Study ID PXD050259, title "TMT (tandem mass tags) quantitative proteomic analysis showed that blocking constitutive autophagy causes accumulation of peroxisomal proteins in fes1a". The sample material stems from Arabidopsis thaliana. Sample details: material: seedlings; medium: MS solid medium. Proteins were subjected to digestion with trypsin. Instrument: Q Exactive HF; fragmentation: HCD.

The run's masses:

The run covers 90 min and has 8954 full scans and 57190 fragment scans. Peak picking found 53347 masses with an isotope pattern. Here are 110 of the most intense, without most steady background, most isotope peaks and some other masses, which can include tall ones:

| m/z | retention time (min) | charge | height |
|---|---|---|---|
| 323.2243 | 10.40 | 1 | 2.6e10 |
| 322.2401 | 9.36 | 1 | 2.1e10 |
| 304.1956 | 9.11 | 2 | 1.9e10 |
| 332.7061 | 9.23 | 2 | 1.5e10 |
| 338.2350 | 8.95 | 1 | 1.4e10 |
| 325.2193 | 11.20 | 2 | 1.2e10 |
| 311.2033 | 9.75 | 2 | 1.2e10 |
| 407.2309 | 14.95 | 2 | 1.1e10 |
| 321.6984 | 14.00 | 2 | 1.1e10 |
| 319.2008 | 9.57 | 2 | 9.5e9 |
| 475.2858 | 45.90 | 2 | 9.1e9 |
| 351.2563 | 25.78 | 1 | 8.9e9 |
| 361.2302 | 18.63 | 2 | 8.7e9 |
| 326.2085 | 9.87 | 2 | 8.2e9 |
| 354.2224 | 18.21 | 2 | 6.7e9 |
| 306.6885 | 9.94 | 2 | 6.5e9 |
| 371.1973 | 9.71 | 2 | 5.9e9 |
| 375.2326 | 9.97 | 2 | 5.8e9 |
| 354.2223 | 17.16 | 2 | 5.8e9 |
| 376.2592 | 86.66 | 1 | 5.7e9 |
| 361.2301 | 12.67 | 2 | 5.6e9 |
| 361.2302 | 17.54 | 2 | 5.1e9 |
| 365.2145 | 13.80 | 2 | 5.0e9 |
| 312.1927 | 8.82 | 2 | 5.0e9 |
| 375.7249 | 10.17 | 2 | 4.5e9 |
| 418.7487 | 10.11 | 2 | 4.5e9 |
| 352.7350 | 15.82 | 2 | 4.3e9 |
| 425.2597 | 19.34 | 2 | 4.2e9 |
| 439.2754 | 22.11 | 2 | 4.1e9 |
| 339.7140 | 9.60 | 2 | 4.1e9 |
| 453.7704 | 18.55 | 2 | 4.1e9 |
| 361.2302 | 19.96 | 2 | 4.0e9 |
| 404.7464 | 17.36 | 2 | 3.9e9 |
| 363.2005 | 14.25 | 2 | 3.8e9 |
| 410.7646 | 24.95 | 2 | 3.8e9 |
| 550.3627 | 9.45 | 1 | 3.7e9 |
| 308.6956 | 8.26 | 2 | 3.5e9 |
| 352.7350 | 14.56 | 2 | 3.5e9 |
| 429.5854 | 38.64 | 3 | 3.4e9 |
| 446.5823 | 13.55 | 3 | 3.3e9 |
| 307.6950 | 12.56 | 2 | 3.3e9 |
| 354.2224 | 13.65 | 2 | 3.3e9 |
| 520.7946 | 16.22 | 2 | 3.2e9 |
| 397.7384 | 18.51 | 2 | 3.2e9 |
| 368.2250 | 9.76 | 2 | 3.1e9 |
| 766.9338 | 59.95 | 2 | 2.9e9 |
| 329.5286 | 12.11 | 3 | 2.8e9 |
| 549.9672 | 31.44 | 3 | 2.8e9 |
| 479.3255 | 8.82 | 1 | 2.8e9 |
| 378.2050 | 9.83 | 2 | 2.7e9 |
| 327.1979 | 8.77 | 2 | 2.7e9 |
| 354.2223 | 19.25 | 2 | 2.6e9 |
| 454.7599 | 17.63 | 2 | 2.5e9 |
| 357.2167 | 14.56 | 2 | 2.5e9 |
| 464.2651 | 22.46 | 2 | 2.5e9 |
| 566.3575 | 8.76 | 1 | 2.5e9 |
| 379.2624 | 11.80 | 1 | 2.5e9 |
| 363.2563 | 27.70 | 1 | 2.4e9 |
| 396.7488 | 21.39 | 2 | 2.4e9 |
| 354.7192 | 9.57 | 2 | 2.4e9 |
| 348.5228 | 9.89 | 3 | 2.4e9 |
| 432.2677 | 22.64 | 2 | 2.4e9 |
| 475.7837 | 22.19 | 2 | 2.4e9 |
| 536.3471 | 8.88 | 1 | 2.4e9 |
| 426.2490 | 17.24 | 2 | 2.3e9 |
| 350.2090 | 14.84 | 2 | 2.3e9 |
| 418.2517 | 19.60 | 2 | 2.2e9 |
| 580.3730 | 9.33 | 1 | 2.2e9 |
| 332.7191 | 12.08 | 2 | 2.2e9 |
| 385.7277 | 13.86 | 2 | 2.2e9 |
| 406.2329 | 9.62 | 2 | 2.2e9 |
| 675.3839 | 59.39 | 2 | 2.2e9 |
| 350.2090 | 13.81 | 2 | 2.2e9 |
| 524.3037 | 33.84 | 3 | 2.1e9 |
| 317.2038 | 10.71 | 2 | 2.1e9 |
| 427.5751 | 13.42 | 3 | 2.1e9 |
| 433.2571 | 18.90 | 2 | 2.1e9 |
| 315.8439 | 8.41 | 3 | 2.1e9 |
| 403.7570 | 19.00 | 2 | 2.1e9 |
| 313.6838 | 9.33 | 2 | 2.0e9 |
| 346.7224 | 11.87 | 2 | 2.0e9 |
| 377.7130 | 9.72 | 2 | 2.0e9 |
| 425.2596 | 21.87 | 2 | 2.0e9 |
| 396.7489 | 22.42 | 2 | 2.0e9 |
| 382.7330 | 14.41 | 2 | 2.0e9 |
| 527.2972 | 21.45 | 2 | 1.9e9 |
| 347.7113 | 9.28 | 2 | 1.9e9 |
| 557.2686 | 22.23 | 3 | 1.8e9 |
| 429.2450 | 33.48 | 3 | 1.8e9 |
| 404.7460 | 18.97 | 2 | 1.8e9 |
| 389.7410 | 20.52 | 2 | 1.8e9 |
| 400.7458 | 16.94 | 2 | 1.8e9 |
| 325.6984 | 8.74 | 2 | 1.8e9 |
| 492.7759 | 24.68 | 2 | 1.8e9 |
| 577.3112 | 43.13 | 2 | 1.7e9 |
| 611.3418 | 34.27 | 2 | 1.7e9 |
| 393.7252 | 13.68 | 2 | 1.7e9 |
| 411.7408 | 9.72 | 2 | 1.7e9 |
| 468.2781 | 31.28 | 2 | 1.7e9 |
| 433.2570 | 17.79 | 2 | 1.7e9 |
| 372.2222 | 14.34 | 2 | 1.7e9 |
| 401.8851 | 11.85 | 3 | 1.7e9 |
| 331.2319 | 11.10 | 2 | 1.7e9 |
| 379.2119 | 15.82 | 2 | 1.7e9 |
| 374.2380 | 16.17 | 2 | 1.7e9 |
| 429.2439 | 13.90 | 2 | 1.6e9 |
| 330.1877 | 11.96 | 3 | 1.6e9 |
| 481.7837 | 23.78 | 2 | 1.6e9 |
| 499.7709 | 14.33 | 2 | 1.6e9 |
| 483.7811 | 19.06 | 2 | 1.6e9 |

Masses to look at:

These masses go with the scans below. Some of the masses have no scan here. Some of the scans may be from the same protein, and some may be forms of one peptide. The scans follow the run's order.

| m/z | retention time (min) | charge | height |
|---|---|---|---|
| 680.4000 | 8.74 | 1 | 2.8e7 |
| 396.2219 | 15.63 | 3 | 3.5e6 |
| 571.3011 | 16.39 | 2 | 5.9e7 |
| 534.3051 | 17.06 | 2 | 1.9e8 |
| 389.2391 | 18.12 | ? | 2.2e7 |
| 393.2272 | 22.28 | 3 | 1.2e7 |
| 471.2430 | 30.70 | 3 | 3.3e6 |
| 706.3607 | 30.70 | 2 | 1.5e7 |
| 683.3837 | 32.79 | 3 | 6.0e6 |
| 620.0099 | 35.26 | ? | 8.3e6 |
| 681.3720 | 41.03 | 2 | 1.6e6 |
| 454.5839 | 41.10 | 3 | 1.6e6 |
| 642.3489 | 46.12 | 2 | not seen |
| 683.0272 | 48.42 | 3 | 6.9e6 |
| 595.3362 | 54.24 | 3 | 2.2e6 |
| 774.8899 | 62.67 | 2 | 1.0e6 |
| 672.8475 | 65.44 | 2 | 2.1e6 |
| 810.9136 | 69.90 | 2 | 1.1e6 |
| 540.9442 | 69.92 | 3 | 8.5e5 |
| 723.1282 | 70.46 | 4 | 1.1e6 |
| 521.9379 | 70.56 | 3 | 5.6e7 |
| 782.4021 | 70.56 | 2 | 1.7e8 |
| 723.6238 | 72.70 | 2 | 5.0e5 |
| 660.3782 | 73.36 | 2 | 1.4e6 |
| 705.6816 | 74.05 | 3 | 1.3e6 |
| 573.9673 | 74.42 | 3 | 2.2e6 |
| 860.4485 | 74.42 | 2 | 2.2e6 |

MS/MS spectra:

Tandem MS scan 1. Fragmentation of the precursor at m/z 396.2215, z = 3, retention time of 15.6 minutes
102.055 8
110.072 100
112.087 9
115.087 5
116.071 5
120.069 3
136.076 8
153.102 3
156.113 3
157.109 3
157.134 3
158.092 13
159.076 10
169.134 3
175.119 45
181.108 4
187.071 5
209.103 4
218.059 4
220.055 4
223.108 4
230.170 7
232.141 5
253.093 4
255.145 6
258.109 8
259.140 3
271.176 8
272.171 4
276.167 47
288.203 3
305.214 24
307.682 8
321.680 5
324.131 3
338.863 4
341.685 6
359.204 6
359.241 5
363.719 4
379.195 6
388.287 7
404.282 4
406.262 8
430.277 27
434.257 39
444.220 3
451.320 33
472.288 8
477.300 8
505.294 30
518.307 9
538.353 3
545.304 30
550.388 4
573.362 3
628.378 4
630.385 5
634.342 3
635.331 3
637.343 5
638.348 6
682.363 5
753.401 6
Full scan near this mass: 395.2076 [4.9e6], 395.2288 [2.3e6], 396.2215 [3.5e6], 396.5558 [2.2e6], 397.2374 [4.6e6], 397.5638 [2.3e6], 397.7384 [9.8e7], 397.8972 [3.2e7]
Potential peptides:
  [+304.2071]-EAHDAAIR (prob. 99%)
From: Long chain acyl-CoA synthetase 2 (LACS2, Q9XIA9)
Interpreted peaks: {"175.12": "y1", "288.20": "y2", "359.24": "y3", "430.28": "y4", "545.30": "y5", "682.36": "y6", "341.69": "y6++", "753.40": "y7", "434.26": "b1", "505.29": "b2", "321.68": "b3++", "379.20": "b4++", "157.11": "y1-H2O", "158.09": "y1-NH3", "271.18": "y2-NH3", "406.26": "a1", "477.30": "a2", "159.08": "internal-DA-CO", "181.11": "internal-AH-CO", "187.07": "internal-DA", "209.10": "internal-AH", "253.09": "internal-HD", "258.11": "internal-DAA", "324.13": "internal-AHD", "102.06": "imm E", "110.07": "imm H", "112.09": "imm R-NH3", "305.21": "whole tag"}

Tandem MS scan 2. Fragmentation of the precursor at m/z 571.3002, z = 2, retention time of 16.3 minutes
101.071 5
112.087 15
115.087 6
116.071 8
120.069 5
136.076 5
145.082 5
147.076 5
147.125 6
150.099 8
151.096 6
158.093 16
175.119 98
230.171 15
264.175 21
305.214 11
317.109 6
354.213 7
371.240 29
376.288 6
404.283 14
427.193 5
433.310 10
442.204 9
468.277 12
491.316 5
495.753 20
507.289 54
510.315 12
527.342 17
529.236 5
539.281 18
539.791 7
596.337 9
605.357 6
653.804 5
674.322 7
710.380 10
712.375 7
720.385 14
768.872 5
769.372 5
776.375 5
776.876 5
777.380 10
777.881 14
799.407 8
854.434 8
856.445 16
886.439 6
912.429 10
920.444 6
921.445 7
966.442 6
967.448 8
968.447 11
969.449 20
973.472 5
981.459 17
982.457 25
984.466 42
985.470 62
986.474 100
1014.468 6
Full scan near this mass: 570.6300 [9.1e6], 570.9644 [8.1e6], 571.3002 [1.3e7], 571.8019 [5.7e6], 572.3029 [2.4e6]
Potential peptides:
  [+304.2071]-YAGNQER (prob. 95%)
From: Inner membrane protein ALBINO3, chloroplastic (ALB3, Q8LBP4)
Interpreted peaks: {"175.12": "y1", "674.32": "y6", "468.28": "b1", "596.34": "b3", "710.38": "b4", "158.09": "y1-NH3", "529.24": "y4-NH3", "101.07": "imm Q", "112.09": "imm R-NH3", "136.08": "imm Y", "305.21": "whole tag"}
Probably co-isolated: [+304.2071]-VSGGDSSSSDRPVR [z=3] - y3 371.24, b2 491.32, y4 527.34, b4 605.36, b5 720.39

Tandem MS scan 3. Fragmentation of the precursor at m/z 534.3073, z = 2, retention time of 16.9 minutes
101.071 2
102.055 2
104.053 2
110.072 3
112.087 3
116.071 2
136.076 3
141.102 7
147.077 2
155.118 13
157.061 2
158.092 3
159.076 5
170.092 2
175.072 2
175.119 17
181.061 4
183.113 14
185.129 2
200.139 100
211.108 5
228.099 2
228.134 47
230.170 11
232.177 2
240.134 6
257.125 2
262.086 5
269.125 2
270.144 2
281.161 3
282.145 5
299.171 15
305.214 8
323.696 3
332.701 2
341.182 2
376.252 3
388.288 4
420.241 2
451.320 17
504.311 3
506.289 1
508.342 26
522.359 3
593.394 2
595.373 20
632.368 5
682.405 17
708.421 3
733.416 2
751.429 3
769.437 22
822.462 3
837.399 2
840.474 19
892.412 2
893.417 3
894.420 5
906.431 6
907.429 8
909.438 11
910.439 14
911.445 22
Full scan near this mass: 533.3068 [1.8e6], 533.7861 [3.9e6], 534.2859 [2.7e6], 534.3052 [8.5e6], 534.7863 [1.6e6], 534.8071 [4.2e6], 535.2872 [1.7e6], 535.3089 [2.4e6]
Potential peptides:
  NIASSSGK[+304.2071] (prob. 99%)
From: Cysteine proteinase RD21A (RD21A, P43297)
Interpreted peaks: {"451.32": "y1", "508.34": "y2", "595.37": "y3", "682.41": "y4", "769.44": "y5", "840.47": "y6", "228.13": "b2", "299.17": "b3", "332.70": "y4-H2O++", "751.43": "y5-H2O", "822.46": "y6-H2O", "211.11": "b2-NH3", "281.16": "b3-H2O", "282.15": "b3-NH3", "200.14": "a2", "147.08": "internal-SS-CO", "157.06": "internal-SS-H2O", "159.08": "internal-AS", "175.07": "internal-SS", "185.13": "internal-IA", "305.21": "whole tag"}

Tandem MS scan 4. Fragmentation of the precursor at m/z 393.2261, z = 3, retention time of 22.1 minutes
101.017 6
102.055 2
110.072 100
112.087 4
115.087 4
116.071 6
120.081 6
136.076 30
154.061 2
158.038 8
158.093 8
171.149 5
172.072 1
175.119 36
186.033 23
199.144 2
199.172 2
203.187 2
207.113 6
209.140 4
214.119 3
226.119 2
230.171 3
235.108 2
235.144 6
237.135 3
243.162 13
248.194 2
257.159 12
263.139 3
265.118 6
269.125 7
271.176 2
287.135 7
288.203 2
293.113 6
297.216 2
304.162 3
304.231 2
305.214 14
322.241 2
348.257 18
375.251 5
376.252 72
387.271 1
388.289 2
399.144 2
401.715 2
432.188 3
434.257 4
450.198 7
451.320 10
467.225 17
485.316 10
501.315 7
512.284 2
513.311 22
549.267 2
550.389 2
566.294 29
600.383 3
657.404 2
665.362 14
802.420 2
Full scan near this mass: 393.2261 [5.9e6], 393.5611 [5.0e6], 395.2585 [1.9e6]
Potential peptides:
  [+304.2071]-AHVVYER (prob. 99%)
From: Large ribosomal subunit protein uL13w (RPL13AD, Q9FKC0)
Interpreted peaks: {"175.12": "y1", "304.16": "y2", "467.23": "y3", "566.29": "y4", "665.36": "y5", "802.42": "y6", "401.72": "y6++", "376.25": "b1", "513.31": "b2", "257.16": "b2++", "158.09": "y1-NH3", "287.14": "y2-NH3", "450.20": "y3-NH3", "549.27": "y4-NH3", "348.26": "a1", "485.32": "a2", "171.15": "internal-VV-CO", "199.14": "internal-VV", "209.14": "internal-HV-CO", "235.14": "internal-VY-CO", "237.14": "internal-HV", "263.14": "internal-VY", "265.12": "internal-YE-CO", "293.11": "internal-YE", "102.06": "imm E", "110.07": "imm H", "112.09": "imm R-NH3", "136.08": "imm Y", "305.21": "whole tag"}

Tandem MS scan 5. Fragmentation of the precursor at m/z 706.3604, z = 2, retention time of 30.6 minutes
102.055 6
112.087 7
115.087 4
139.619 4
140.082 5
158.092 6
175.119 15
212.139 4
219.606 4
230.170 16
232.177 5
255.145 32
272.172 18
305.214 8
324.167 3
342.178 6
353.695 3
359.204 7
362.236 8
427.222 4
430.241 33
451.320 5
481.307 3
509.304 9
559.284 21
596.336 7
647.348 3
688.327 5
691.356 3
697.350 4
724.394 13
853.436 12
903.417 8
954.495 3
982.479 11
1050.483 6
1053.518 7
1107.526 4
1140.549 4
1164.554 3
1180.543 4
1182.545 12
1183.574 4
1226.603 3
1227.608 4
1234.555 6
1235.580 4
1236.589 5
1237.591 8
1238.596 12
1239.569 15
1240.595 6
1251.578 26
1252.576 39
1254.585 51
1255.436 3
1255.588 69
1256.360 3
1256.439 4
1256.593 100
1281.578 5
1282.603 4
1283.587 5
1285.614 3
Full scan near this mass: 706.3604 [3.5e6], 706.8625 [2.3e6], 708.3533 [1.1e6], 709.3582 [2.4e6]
Potential peptides:
  [+304.2071]-GFSQEEASPR (prob. 99%)
From: Long chain acyl-CoA synthetase 2 (LACS2, Q9XIA9)
Interpreted peaks: {"175.12": "y1", "272.17": "y2", "359.20": "y3", "430.24": "y4", "559.28": "y5", "688.33": "y6", "903.42": "y8", "1050.48": "y9", "362.24": "b1", "509.30": "b2", "596.34": "b3", "724.39": "b4", "853.44": "b5", "982.48": "b6", "1053.52": "b7", "1140.55": "b8", "1237.59": "b9", "158.09": "y1-NH3", "255.15": "y2-NH3", "342.18": "y3-NH3", "481.31": "a2", "697.35": "precursor-H2O++", "102.06": "imm E", "112.09": "imm R-NH3", "305.21": "whole tag", "1238.60": "b9 isotope"}

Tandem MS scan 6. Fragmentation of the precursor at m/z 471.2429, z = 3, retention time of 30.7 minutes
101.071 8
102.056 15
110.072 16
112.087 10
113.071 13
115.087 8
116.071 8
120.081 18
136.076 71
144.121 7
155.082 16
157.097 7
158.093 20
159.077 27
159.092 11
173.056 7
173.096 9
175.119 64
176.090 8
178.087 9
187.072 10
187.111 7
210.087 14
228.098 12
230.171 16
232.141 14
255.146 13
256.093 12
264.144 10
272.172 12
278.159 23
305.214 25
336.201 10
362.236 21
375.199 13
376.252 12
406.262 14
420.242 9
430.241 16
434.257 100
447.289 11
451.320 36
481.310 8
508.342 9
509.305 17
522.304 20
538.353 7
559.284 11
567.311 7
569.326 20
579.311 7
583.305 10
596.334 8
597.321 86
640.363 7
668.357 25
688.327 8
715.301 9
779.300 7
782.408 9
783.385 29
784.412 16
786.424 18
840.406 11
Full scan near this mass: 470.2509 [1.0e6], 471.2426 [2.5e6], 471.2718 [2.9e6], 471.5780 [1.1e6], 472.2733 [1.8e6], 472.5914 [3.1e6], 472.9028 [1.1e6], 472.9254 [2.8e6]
The same neutral mass as scan 5, at another charge and at about the same time. Recurring here: scan 5's b1, b2, b3, y1, y2, y4, y5 and y6.
Potential peptides:
  [+304.2071]-GFSQEEASPR (prob. 99%)
From: Long chain acyl-CoA synthetase 2 (LACS2, Q9XIA9)
Interpreted peaks: {"175.12": "y1", "272.17": "y2", "430.24": "y4", "559.28": "y5", "688.33": "y6", "362.24": "b1", "509.31": "b2", "596.33": "b3", "158.09": "y1-NH3", "255.15": "y2-NH3", "481.31": "a2", "101.07": "imm Q", "102.06": "imm E", "112.09": "imm R-NH3", "120.08": "imm F", "305.21": "whole tag"}

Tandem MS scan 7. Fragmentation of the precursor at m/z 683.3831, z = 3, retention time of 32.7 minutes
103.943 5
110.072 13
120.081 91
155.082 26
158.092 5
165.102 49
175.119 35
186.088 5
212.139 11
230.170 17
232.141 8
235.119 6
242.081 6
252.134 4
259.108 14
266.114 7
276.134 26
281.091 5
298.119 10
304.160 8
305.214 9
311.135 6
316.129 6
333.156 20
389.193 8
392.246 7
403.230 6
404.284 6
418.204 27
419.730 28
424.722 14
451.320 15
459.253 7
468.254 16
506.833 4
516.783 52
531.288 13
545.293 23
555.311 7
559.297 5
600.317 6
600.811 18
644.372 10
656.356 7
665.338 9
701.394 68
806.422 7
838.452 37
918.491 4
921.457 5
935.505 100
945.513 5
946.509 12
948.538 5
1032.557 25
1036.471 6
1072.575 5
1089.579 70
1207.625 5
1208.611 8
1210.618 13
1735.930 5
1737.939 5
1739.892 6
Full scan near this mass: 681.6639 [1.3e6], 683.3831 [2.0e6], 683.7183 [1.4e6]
Potential peptides:
  [+304.2071]-SVEADDDK[+304.2071]EK[+304.2071] (prob. 90%)
From: Srp40 C-terminal domain-containing protein (At5g57120, A0A178UMD7)
Interpreted peaks: {"451.32": "y1", "506.83": "y3++", "392.25": "b1", "806.42": "b5", "921.46": "b6", "1036.47": "b7", "305.21": "whole tag"}

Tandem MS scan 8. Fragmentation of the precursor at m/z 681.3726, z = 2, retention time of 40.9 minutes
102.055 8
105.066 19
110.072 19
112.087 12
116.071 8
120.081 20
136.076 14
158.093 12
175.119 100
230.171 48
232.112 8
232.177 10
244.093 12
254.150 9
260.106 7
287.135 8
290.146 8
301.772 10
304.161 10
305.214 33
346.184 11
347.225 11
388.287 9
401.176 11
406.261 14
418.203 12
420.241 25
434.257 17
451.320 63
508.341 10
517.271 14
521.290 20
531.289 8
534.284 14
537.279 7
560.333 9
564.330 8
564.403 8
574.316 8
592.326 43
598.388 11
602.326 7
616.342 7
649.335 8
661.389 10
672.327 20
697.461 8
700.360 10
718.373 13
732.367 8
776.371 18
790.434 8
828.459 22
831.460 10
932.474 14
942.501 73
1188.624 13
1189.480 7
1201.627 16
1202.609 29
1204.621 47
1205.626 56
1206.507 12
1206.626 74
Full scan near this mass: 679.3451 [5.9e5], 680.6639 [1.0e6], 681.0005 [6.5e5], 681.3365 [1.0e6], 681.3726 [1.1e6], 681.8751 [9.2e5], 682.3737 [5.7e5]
Potential peptides:
  [+304.2071]-DNPSLLNER (prob. 99%)
From: AAA-type ATPase family protein / ankyrin repeat family protein (At3g24530, Q9C5C7)
Interpreted peaks: {"175.12": "y1", "304.16": "y2", "418.20": "y3", "531.29": "y4", "828.46": "y7", "942.50": "y8", "420.24": "b1", "534.28": "b2", "718.37": "b4", "831.46": "b5", "158.09": "y1-NH3", "287.14": "y2-NH3", "401.18": "y3-NH3", "700.36": "b4-H2O", "102.06": "imm E", "112.09": "imm R-NH3", "305.21": "whole tag"}

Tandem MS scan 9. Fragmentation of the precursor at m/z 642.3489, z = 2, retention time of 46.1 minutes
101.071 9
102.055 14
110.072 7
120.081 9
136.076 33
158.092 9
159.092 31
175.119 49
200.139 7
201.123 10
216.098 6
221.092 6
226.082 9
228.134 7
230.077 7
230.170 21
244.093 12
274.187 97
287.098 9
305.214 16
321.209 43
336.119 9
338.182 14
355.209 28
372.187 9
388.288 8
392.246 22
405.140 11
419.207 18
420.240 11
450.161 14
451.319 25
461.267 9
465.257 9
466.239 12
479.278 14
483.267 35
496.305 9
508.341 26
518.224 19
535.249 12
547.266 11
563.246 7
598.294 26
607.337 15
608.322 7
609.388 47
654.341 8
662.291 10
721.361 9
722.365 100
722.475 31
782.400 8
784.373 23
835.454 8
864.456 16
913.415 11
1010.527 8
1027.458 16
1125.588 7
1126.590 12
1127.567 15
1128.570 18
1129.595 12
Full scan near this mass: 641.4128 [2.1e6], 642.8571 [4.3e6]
Potential peptides:
  [+304.2071]-DYAQIDVR (prob. 99%)
From: UTP:RNA uridylyltransferase 1 (URT1, O64642)
Interpreted peaks: {"175.12": "y1", "274.19": "y2", "864.46": "y7", "420.24": "b1", "654.34": "b3", "782.40": "b4", "158.09": "y1-NH3", "372.19": "y3-NH3", "392.25": "a1", "101.07": "imm Q", "136.08": "imm Y", "305.21": "whole tag"}

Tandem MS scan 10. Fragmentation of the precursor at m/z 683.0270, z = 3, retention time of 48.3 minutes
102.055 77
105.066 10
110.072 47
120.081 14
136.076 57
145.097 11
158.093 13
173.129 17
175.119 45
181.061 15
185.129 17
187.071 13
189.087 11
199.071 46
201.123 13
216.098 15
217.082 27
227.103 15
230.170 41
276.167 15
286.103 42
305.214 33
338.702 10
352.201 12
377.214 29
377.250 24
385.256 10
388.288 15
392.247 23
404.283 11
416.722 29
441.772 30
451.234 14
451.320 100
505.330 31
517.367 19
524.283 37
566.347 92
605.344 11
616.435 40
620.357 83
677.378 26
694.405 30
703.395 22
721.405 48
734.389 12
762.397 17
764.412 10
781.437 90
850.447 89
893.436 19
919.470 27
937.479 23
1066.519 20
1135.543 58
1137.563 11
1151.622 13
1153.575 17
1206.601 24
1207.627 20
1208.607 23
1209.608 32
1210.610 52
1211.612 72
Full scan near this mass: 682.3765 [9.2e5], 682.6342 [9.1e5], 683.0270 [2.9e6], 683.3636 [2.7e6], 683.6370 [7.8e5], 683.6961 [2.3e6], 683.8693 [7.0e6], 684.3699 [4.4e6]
Potential peptides:
  [+304.2071]-SIDTESESISQDK[+304.2071] (prob. 99%)
From: Transcriptional activator (DUF662) (F8J2_90, Q9LF99)
Interpreted peaks: {"451.32": "y1", "566.35": "y2", "694.41": "y3", "781.44": "y4", "392.25": "b1", "505.33": "b2", "620.36": "b3", "721.41": "b4", "850.45": "b5", "937.48": "b6", "1066.52": "b7", "677.38": "y3-NH3", "338.70": "y3-H2O++", "764.41": "y4-NH3", "703.40": "b4-H2O", "919.47": "b6-H2O", "1135.54": "b8-H2O", "173.13": "internal-SI-CO", "189.09": "internal-DT-CO", "199.07": "internal-DT-H2O", "201.12": "internal-SI", "216.10": "internal-SQ", "217.08": "internal-DT", "102.06": "imm E", "305.21": "whole tag"}
Probably co-isolated: [+304.2071]-GAAEEMIVSR [z=2] - y1 175.12, y5 605.34, y6 734.39, b5 762.40, b6 893.44

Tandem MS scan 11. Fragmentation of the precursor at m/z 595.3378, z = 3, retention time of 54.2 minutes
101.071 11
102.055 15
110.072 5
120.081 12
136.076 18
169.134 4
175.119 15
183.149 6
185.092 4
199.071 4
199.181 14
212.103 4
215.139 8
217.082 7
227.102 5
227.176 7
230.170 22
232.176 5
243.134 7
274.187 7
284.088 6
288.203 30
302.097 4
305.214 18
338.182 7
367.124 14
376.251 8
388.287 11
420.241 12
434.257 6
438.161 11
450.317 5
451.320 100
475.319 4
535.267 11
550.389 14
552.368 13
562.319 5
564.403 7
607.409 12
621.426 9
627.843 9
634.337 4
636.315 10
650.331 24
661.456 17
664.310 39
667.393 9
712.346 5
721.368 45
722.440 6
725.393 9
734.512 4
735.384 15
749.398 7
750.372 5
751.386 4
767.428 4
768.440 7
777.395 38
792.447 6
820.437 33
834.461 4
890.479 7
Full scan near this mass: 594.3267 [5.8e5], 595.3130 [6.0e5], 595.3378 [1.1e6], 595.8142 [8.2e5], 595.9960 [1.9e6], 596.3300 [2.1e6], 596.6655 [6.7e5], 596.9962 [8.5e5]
Potential peptides:
  [+304.2071]-ETDAVIEDGVK[+304.2071] (prob. 99%)
From: Srp40 C-terminal domain-containing protein (At5g57120, A0A178UMD7)
Interpreted peaks: {"451.32": "y1", "550.39": "y2", "607.41": "y3", "722.44": "y4", "434.26": "b1", "650.33": "b3", "721.37": "b4", "820.44": "b5", "792.45": "a5", "284.09": "internal-EDG-H2O", "302.10": "internal-EDG", "102.06": "imm E", "305.21": "whole tag"}

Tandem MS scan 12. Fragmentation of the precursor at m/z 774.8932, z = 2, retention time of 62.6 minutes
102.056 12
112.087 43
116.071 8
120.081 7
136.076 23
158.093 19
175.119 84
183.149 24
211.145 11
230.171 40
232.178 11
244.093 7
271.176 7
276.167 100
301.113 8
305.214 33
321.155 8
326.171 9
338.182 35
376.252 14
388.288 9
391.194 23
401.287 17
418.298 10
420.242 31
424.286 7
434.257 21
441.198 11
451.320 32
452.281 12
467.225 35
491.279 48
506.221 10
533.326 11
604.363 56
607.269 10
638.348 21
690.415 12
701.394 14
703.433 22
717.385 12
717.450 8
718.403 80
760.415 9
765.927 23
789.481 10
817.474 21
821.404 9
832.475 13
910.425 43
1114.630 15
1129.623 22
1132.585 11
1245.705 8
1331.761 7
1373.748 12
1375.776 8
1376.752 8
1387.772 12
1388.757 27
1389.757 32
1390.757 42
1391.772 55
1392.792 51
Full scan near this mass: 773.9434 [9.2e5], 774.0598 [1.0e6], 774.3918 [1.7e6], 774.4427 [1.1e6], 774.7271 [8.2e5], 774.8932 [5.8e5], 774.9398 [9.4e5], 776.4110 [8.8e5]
Potential peptides:
  [+304.2071]-FADLTNDEYR as its M+1 isotope (prob. 99%)
From: Cysteine proteinase RD21A (RD21A, P43297)
Interpreted peaks: {"175.12": "y1", "338.18": "y2", "467.23": "y3", "910.43": "y7", "452.28": "b1", "638.35": "b3", "158.09": "y1-NH3", "321.16": "y2-NH3", "424.29": "a1", "102.06": "imm E", "112.09": "imm R-NH3", "120.08": "imm F", "136.08": "imm Y", "305.21": "whole tag"}

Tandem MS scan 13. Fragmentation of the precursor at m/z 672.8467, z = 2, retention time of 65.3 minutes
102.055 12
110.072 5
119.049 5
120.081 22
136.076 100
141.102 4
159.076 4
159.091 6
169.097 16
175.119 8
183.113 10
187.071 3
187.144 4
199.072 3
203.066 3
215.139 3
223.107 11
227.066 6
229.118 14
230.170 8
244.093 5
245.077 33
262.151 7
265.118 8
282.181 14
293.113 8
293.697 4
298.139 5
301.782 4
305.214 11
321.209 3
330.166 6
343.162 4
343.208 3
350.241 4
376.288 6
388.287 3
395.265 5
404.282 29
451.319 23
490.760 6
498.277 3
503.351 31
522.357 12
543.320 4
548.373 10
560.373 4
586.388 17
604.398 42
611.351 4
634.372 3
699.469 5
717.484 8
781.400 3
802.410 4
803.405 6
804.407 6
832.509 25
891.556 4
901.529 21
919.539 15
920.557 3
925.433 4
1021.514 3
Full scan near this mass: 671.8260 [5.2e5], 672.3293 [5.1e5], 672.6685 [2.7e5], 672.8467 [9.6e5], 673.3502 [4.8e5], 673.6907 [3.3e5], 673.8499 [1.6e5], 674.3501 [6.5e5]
Potential peptides:
  [+304.2071]-VVTIDSYED (prob. 98%)
From: Cysteine proteinase RD21A (RD21A, P43297) (or a close relative)
Interpreted peaks: {"404.28": "b1", "503.35": "b2", "604.40": "b3", "717.48": "b4", "832.51": "b5", "919.54": "b6", "245.08": "y2-H2O", "586.39": "b3-H2O", "699.47": "b4-H2O", "901.53": "b6-H2O", "376.29": "a1", "187.14": "internal-TI-CO", "203.07": "internal-DS", "215.14": "internal-TI", "229.12": "internal-ID", "265.12": "internal-YE-CO", "293.11": "internal-YE", "330.17": "internal-TID", "102.06": "imm E", "136.08": "imm Y", "305.21": "whole tag"}

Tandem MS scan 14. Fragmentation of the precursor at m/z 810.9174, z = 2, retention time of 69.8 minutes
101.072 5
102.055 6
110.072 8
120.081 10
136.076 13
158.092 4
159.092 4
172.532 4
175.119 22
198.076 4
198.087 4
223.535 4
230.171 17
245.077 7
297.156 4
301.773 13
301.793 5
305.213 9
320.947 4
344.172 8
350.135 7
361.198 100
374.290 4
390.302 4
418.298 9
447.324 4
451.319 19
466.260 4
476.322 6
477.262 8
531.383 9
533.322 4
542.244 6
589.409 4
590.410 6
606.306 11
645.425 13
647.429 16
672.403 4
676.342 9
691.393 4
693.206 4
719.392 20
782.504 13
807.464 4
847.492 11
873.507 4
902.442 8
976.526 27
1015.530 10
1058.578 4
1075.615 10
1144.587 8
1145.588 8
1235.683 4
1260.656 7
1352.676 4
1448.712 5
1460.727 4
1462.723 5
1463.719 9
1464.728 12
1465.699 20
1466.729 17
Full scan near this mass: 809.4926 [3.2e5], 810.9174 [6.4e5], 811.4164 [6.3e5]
Potential peptides:
  [+304.2071]-GDELPESIDWR (prob. 99%)
From: Cysteine proteinase RD21A (RD21A, P43297)
Interpreted peaks: {"175.12": "y1", "361.20": "y2", "676.34": "y5", "902.44": "y7", "1015.53": "y8", "477.26": "b2", "606.31": "b3", "719.39": "b4", "158.09": "y1-NH3", "344.17": "y2-NH3", "691.39": "a4", "542.24": "internal-PESID", "102.06": "imm E", "159.09": "imm W", "305.21": "whole tag"}

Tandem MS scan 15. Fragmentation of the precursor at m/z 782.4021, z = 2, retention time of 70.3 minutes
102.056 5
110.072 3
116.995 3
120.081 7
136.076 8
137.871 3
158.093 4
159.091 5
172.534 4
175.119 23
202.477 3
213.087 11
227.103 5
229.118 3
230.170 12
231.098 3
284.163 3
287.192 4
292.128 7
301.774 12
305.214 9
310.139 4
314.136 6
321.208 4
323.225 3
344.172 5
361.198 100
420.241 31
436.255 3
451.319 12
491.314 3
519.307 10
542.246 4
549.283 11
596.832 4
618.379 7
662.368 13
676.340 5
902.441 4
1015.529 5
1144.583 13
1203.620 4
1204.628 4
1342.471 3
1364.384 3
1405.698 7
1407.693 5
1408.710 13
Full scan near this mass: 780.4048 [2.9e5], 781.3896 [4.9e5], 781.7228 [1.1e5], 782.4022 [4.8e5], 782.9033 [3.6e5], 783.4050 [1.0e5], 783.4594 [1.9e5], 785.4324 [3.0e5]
Compared with scan 14, the neutral mass is about 57.03 Da lighter. Shared peaks include that scan's y1, y2, y5, y7 and y8. Shifted by that mass: scan 14's b2 to 420.24 (b1 here), b3 to 549.28 (b2 here), b4 to 662.37 (b3 here).
Potential peptides:
  [+304.2071]-DELPESIDWR (prob. 99%)
From: Cysteine proteinase RD21A (RD21A, P43297)
Interpreted peaks: {"175.12": "y1", "361.20": "y2", "676.34": "y5", "902.44": "y7", "1015.53": "y8", "1144.58": "y9", "420.24": "b1", "549.28": "b2", "662.37": "b3", "1203.62": "b8", "158.09": "y1-NH3", "344.17": "y2-NH3", "227.10": "internal-PE", "229.12": "internal-ID", "314.14": "internal-PES", "542.25": "internal-PESID", "102.06": "imm E", "159.09": "imm W", "305.21": "whole tag", "1204.63": "b8 isotope"}

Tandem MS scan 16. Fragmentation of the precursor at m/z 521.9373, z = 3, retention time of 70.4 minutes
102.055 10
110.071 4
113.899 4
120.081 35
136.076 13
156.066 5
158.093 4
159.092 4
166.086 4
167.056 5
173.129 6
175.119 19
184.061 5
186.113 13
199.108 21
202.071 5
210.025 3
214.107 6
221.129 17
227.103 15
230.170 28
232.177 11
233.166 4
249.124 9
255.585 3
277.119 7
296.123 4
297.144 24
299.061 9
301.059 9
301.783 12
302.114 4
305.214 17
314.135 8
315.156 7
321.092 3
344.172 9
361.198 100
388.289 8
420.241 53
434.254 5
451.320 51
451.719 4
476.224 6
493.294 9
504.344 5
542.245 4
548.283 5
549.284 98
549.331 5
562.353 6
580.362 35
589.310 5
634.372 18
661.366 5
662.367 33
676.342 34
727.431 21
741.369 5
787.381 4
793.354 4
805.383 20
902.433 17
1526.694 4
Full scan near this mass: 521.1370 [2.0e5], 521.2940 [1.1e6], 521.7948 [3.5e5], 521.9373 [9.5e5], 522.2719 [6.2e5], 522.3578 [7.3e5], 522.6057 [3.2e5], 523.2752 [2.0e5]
Same neutral mass as scan 15, at another charge and at about the same time. The peaks in common include that scan's b1, b2, b3, y1, y2, y5 and y7.
Potential peptides:
  [+304.2071]-DELPESIDWR (prob. 99%)
From: Cysteine proteinase RD21A (RD21A, P43297)
Interpreted peaks: {"175.12": "y1", "361.20": "y2", "476.22": "y3", "589.31": "y4", "676.34": "y5", "805.38": "y6", "902.43": "y7", "451.72": "y7++", "420.24": "b1", "549.28": "b2", "662.37": "b3", "158.09": "y1-NH3", "344.17": "y2-NH3", "634.37": "a3", "199.11": "internal-PE-CO", "227.10": "internal-PE", "296.12": "internal-PES-H2O", "302.11": "internal-DW", "314.14": "internal-PES", "542.25": "internal-PESID", "102.06": "imm E", "159.09": "imm W", "305.21": "whole tag"}

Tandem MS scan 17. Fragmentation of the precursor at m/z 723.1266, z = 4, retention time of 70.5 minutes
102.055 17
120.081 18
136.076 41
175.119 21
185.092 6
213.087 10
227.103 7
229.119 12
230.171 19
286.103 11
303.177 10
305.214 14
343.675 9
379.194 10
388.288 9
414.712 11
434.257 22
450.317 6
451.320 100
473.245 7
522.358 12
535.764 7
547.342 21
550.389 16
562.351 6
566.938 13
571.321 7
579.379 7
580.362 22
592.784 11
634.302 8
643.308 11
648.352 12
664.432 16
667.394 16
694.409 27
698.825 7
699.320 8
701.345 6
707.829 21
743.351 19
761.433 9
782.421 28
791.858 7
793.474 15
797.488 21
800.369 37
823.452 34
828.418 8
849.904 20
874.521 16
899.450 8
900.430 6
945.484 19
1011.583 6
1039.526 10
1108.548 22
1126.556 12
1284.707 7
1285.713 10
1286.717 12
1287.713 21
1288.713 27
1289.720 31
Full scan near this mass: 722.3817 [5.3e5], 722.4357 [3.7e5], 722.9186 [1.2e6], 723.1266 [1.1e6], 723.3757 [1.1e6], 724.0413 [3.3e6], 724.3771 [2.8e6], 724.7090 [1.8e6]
Potential peptides:
  [+304.2071]-DHEAAANGNTEANVVEAVENVK[+304.2071] (prob. 99%)
From: Srp40 C-terminal domain-containing protein (At5g57120, A0A178UMD7)
Interpreted peaks: {"451.32": "y1", "550.39": "y2", "664.43": "y3", "793.47": "y4", "343.68": "b3++", "379.19": "b4++", "828.42": "b5", "414.71": "b5++", "899.45": "b6", "535.76": "b8++", "592.78": "b9++", "643.31": "b10++", "707.83": "b11++", "743.35": "b12++", "800.37": "b13++", "849.90": "b14++", "634.30": "b10-H2O++", "698.83": "b11-H2O++", "699.32": "b11-NH3++", "791.86": "b13-NH3++", "102.06": "imm E", "305.21": "whole tag"}

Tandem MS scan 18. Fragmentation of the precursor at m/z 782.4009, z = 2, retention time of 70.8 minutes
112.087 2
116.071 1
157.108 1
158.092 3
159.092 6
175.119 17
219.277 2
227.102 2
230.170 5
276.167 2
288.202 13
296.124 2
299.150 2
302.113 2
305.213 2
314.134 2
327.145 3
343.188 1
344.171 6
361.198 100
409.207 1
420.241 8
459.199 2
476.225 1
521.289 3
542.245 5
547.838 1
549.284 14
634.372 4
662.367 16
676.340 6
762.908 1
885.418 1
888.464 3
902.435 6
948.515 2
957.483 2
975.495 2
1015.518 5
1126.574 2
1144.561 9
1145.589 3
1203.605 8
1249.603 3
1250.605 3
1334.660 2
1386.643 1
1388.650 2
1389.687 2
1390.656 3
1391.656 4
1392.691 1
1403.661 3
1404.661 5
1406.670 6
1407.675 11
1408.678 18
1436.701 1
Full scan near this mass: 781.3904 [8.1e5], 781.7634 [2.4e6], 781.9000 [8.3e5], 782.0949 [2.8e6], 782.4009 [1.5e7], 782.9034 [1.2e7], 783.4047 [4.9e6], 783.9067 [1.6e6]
The same precursor as scan 15. Recurring here: that scan's b3, b8, y1, y2, y5, y7, y8 and y9.
Potential peptides:
  [+304.2071]-DELPESIDWR (prob. 99%)
From: Cysteine proteinase RD21A (RD21A, P43297)
Interpreted peaks: {"175.12": "y1", "361.20": "y2", "476.23": "y3", "676.34": "y5", "902.44": "y7", "1015.52": "y8", "1144.56": "y9", "420.24": "b1", "549.28": "b2", "662.37": "b3", "888.46": "b5", "975.50": "b6", "1203.61": "b8", "1389.69": "b9", "157.11": "y1-H2O", "158.09": "y1-NH3", "343.19": "y2-H2O", "344.17": "y2-NH3", "459.20": "y3-NH3", "957.48": "b6-H2O", "521.29": "a2", "634.37": "a3", "227.10": "internal-PE", "296.12": "internal-PES-H2O", "302.11": "internal-DW", "314.13": "internal-PES", "542.25": "internal-PESID", "112.09": "imm R-NH3", "159.09": "imm W", "305.21": "whole tag"}

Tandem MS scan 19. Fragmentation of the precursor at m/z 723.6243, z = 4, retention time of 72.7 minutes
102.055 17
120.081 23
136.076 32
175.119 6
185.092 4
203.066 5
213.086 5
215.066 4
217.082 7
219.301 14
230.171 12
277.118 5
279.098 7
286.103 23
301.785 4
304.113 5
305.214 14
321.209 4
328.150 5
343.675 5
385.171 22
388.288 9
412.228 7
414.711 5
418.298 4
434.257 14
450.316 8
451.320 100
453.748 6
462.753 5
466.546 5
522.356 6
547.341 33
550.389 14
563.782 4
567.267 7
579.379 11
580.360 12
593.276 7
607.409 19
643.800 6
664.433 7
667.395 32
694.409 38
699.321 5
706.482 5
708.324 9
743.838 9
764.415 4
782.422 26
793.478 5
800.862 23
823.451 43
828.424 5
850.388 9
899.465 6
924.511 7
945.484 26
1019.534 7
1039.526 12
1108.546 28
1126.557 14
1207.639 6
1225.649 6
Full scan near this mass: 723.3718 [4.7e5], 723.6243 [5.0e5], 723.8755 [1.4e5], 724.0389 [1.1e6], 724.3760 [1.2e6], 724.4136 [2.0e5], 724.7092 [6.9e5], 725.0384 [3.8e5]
Potential peptides:
  [+304.2071]-DHEAAAN[+0.9840]GNTEANVVEAVENVK[+304.2071] as its M+1 isotope (prob. 70%)
  [+304.2071]-DHEAAANGN[+0.9840]TEANVVEAVENVK[+304.2071] as its M+1 isotope (prob. 20%)
From: Srp40 C-terminal domain-containing protein (At5g57120, A0A178UMD7)
Interpreted peaks, taking the likeliest candidate: {"451.32": "y1", "550.39": "y2", "664.43": "y3", "793.48": "y4", "343.68": "b3++", "828.42": "b5", "414.71": "b5++", "899.47": "b6", "593.28": "b9++", "643.80": "b10++", "708.32": "b11++", "743.84": "b12++", "800.86": "b13++", "850.39": "b14++", "699.32": "b11-H2O++", "102.06": "imm E", "305.21": "whole tag"}

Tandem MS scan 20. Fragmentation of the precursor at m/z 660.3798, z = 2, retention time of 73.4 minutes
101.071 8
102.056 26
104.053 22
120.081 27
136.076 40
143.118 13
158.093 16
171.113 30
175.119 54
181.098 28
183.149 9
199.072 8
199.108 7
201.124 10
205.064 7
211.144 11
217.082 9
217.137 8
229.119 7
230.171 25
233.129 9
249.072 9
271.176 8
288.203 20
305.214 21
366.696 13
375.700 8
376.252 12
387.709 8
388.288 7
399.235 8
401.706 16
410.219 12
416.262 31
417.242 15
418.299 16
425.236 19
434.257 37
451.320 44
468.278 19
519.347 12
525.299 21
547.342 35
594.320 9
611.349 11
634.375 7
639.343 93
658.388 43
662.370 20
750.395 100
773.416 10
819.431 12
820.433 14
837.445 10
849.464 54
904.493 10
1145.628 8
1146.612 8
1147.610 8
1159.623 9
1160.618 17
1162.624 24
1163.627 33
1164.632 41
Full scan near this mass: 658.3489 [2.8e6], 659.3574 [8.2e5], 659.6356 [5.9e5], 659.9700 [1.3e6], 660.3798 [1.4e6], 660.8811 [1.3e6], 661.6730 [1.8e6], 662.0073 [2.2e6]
Potential peptides:
  [+304.2071]-LEDLEAGLR (prob. 99%)
From: AAA-type ATPase family protein / ankyrin repeat family protein (At3g24530, Q9C5C7)
Interpreted peaks: {"175.12": "y1", "288.20": "y2", "416.26": "y4", "658.39": "y6", "773.42": "y7", "418.30": "b1", "547.34": "b2", "662.37": "b3", "904.49": "b5", "1145.63": "b8", "158.09": "y1-NH3", "271.18": "y2-NH3", "399.24": "y4-NH3", "519.35": "a2", "634.38": "a3", "102.06": "imm E", "305.21": "whole tag"}

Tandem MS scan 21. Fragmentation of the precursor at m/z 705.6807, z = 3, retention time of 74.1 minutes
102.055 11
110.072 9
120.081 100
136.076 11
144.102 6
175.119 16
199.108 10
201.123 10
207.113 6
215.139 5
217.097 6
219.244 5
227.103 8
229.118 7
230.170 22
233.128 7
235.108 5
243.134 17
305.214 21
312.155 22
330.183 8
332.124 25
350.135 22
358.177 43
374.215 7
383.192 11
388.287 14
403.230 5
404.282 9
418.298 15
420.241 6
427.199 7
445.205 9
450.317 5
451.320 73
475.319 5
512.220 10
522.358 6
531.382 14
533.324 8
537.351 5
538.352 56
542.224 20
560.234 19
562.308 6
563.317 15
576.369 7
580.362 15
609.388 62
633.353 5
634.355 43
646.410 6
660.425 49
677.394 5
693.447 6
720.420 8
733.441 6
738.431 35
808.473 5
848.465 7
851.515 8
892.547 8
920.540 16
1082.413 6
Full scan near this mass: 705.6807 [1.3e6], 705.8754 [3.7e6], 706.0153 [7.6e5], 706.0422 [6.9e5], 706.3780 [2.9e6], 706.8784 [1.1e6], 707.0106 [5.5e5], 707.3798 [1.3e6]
Potential peptides:
  [+304.2071]-LLEPYIPEDNN[+0.9840]GQGHN (prob. 40%)
  [+304.2071]-C[+57.0215]MMRGGGYC[+57.0215]ESAK[+304.2071] (prob. 10%)
  [+304.2071]-LLEPYIPEDN[+0.9840]NGQGHN (prob. 5%)
  another sequence or form (prob. 45%)
From: UTP:RNA uridylyltransferase 1 (URT1, O64642), if the peptide is right
Interpreted peaks, taking the likeliest candidate: {"512.22": "y5", "1082.41": "y10", "418.30": "b1", "531.38": "b2", "660.43": "b3", "920.54": "b5", "892.55": "a5", "102.06": "imm E", "110.07": "imm H", "136.08": "imm Y", "305.21": "whole tag"}

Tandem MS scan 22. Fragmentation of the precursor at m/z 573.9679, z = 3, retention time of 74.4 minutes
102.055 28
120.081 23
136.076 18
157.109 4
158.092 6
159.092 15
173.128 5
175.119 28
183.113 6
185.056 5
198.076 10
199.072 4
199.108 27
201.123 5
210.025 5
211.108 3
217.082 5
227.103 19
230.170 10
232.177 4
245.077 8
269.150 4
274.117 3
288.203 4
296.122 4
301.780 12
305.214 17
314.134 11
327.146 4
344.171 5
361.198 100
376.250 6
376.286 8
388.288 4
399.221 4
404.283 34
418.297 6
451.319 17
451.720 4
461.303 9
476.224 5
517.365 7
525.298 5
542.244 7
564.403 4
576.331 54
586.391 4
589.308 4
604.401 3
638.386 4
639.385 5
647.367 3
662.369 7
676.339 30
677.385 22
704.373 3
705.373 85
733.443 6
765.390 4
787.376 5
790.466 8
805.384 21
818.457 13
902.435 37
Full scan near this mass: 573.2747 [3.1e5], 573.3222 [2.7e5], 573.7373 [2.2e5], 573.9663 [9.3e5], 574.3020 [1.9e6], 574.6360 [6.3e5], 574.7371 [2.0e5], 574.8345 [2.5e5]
Compared with scan 14, the neutral mass is about 99.06 Da heavier. Recurring here: scan 14's y1, y2, y5 and y7. Shifted by that mass: scan 14's b2 to 576.33 (b3 here), b3 to 705.37 (b4 here), b4 to 818.46 (b5 here).
Potential peptides:
  [+304.2071]-VGDELPESIDWR (prob. 99%)
From: Cysteine proteinase RD21A (RD21A, P43297)
Interpreted peaks: {"175.12": "y1", "361.20": "y2", "476.22": "y3", "589.31": "y4", "676.34": "y5", "805.38": "y6", "902.44": "y7", "451.72": "y7++", "404.28": "b1", "461.30": "b2", "576.33": "b3", "705.37": "b4", "818.46": "b5", "157.11": "y1-H2O", "158.09": "y1-NH3", "344.17": "y2-NH3", "787.38": "y6-H2O", "376.29": "a1", "790.47": "a5", "173.13": "internal-SI-CO", "183.11": "internal-SI-H2O", "199.07": "internal-ES-H2O", "199.11": "internal-PE-CO", "201.12": "internal-SI", "217.08": "internal-ES", "227.10": "internal-PE", "245.08": "internal-DE", "296.12": "internal-PES-H2O", "314.13": "internal-PES", "542.24": "internal-PESID", "102.06": "imm E", "159.09": "imm W", "305.21": "whole tag"}

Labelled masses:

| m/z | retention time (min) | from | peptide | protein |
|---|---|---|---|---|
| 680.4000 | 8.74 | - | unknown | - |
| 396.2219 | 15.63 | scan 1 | [+304.2071]-EAHDAAIR | LACS2 |
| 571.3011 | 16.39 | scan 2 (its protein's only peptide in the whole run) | [+304.2071]-YAGNQER | ALB3 (rests on one peptide) |
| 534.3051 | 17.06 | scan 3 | NIASSSGK[+304.2071] | RD21A |
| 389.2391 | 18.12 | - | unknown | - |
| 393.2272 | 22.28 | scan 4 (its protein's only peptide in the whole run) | [+304.2071]-AHVVYER | RPL13AD (rests on one peptide) |
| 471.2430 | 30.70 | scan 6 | [+304.2071]-GFSQEEASPR | LACS2 |
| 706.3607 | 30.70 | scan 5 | [+304.2071]-GFSQEEASPR | LACS2 |
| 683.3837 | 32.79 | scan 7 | [+304.2071]-SVEADDDK[+304.2071]EK[+304.2071] | Srp40 C-terminal domain-containing protein (A0A178UMD7) |
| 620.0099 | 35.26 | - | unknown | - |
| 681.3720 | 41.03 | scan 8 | [+304.2071]-DNPSLLNER | AAA-type ATPase family protein / ankyrin repeat family protein (Q9C5C7) |
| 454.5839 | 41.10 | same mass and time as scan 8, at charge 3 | [+304.2071]-DNPSLLNER | AAA-type ATPase family protein / ankyrin repeat family protein (Q9C5C7) |
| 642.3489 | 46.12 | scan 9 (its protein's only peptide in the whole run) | [+304.2071]-DYAQIDVR | URT1 (rests on one peptide) |
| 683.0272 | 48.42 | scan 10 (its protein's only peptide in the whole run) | [+304.2071]-SIDTESESISQDK[+304.2071] | Transcriptional activator (DUF662) (Q9LF99) (rests on one peptide) |
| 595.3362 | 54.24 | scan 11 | [+304.2071]-ETDAVIEDGVK[+304.2071] | Srp40 C-terminal domain-containing protein (A0A178UMD7) |
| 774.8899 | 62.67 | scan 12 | [+304.2071]-FADLTNDEYR as its M+1 isotope | RD21A |
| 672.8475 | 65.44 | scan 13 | [+304.2071]-VVTIDSYED | RD21A (or a close relative) |
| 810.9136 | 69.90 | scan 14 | [+304.2071]-GDELPESIDWR | RD21A |
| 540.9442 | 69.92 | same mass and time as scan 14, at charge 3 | [+304.2071]-GDELPESIDWR | RD21A |
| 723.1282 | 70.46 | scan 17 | [+304.2071]-DHEAAANGNTEANVVEAVENVK[+304.2071] | Srp40 C-terminal domain-containing protein (A0A178UMD7) |
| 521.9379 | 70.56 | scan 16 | [+304.2071]-DELPESIDWR | RD21A |
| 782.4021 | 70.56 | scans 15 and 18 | [+304.2071]-DELPESIDWR | RD21A |
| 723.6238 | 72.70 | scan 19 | [+304.2071]-DHEAAAN[+0.9840]GNTEANVVEAVENVK[+304.2071] as its M+1 isotope (uncertain) | Srp40 C-terminal domain-containing protein (A0A178UMD7) |
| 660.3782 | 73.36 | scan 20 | [+304.2071]-LEDLEAGLR | AAA-type ATPase family protein / ankyrin repeat family protein (Q9C5C7) |
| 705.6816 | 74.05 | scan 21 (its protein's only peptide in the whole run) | [+304.2071]-LLEPYIPEDNN[+0.9840]GQGHN (only a guess) | URT1, if the peptide is right (rests on one peptide) |
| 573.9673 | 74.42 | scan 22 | [+304.2071]-VGDELPESIDWR | RD21A |
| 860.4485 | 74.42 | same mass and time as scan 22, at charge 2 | [+304.2071]-VGDELPESIDWR | RD21A |

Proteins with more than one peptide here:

- Scans 1, 5 and 6: 2 peptides of Long chain acyl-CoA synthetase 2 (LACS2, Q9XIA9). These scans cover residues 84-91 and 362-371 of its 665 residues.
- Scans 3, 12, 13, 14, 15, 16, 18 and 22: 6 peptides of Cysteine proteinase RD21A (RD21A, P43297). These scans cover residues 100-109, 133-144, 242-250 and 334-341 of its 462 residues. 1 of the peptides could also come from a close relative.
- Scans 7, 11, 17 and 19: 3 peptides of Srp40 C-terminal domain-containing protein (At5g57120, A0A178UMD7). These scans cover residues 68-89, 112-122 and 163-172 of its 330 residues.
- Scans 8 and 20: 2 peptides of AAA-type ATPase family protein / ankyrin repeat family protein (At3g24530, Q9C5C7). These scans cover residues 37-45 and 469-477 of its 481 residues.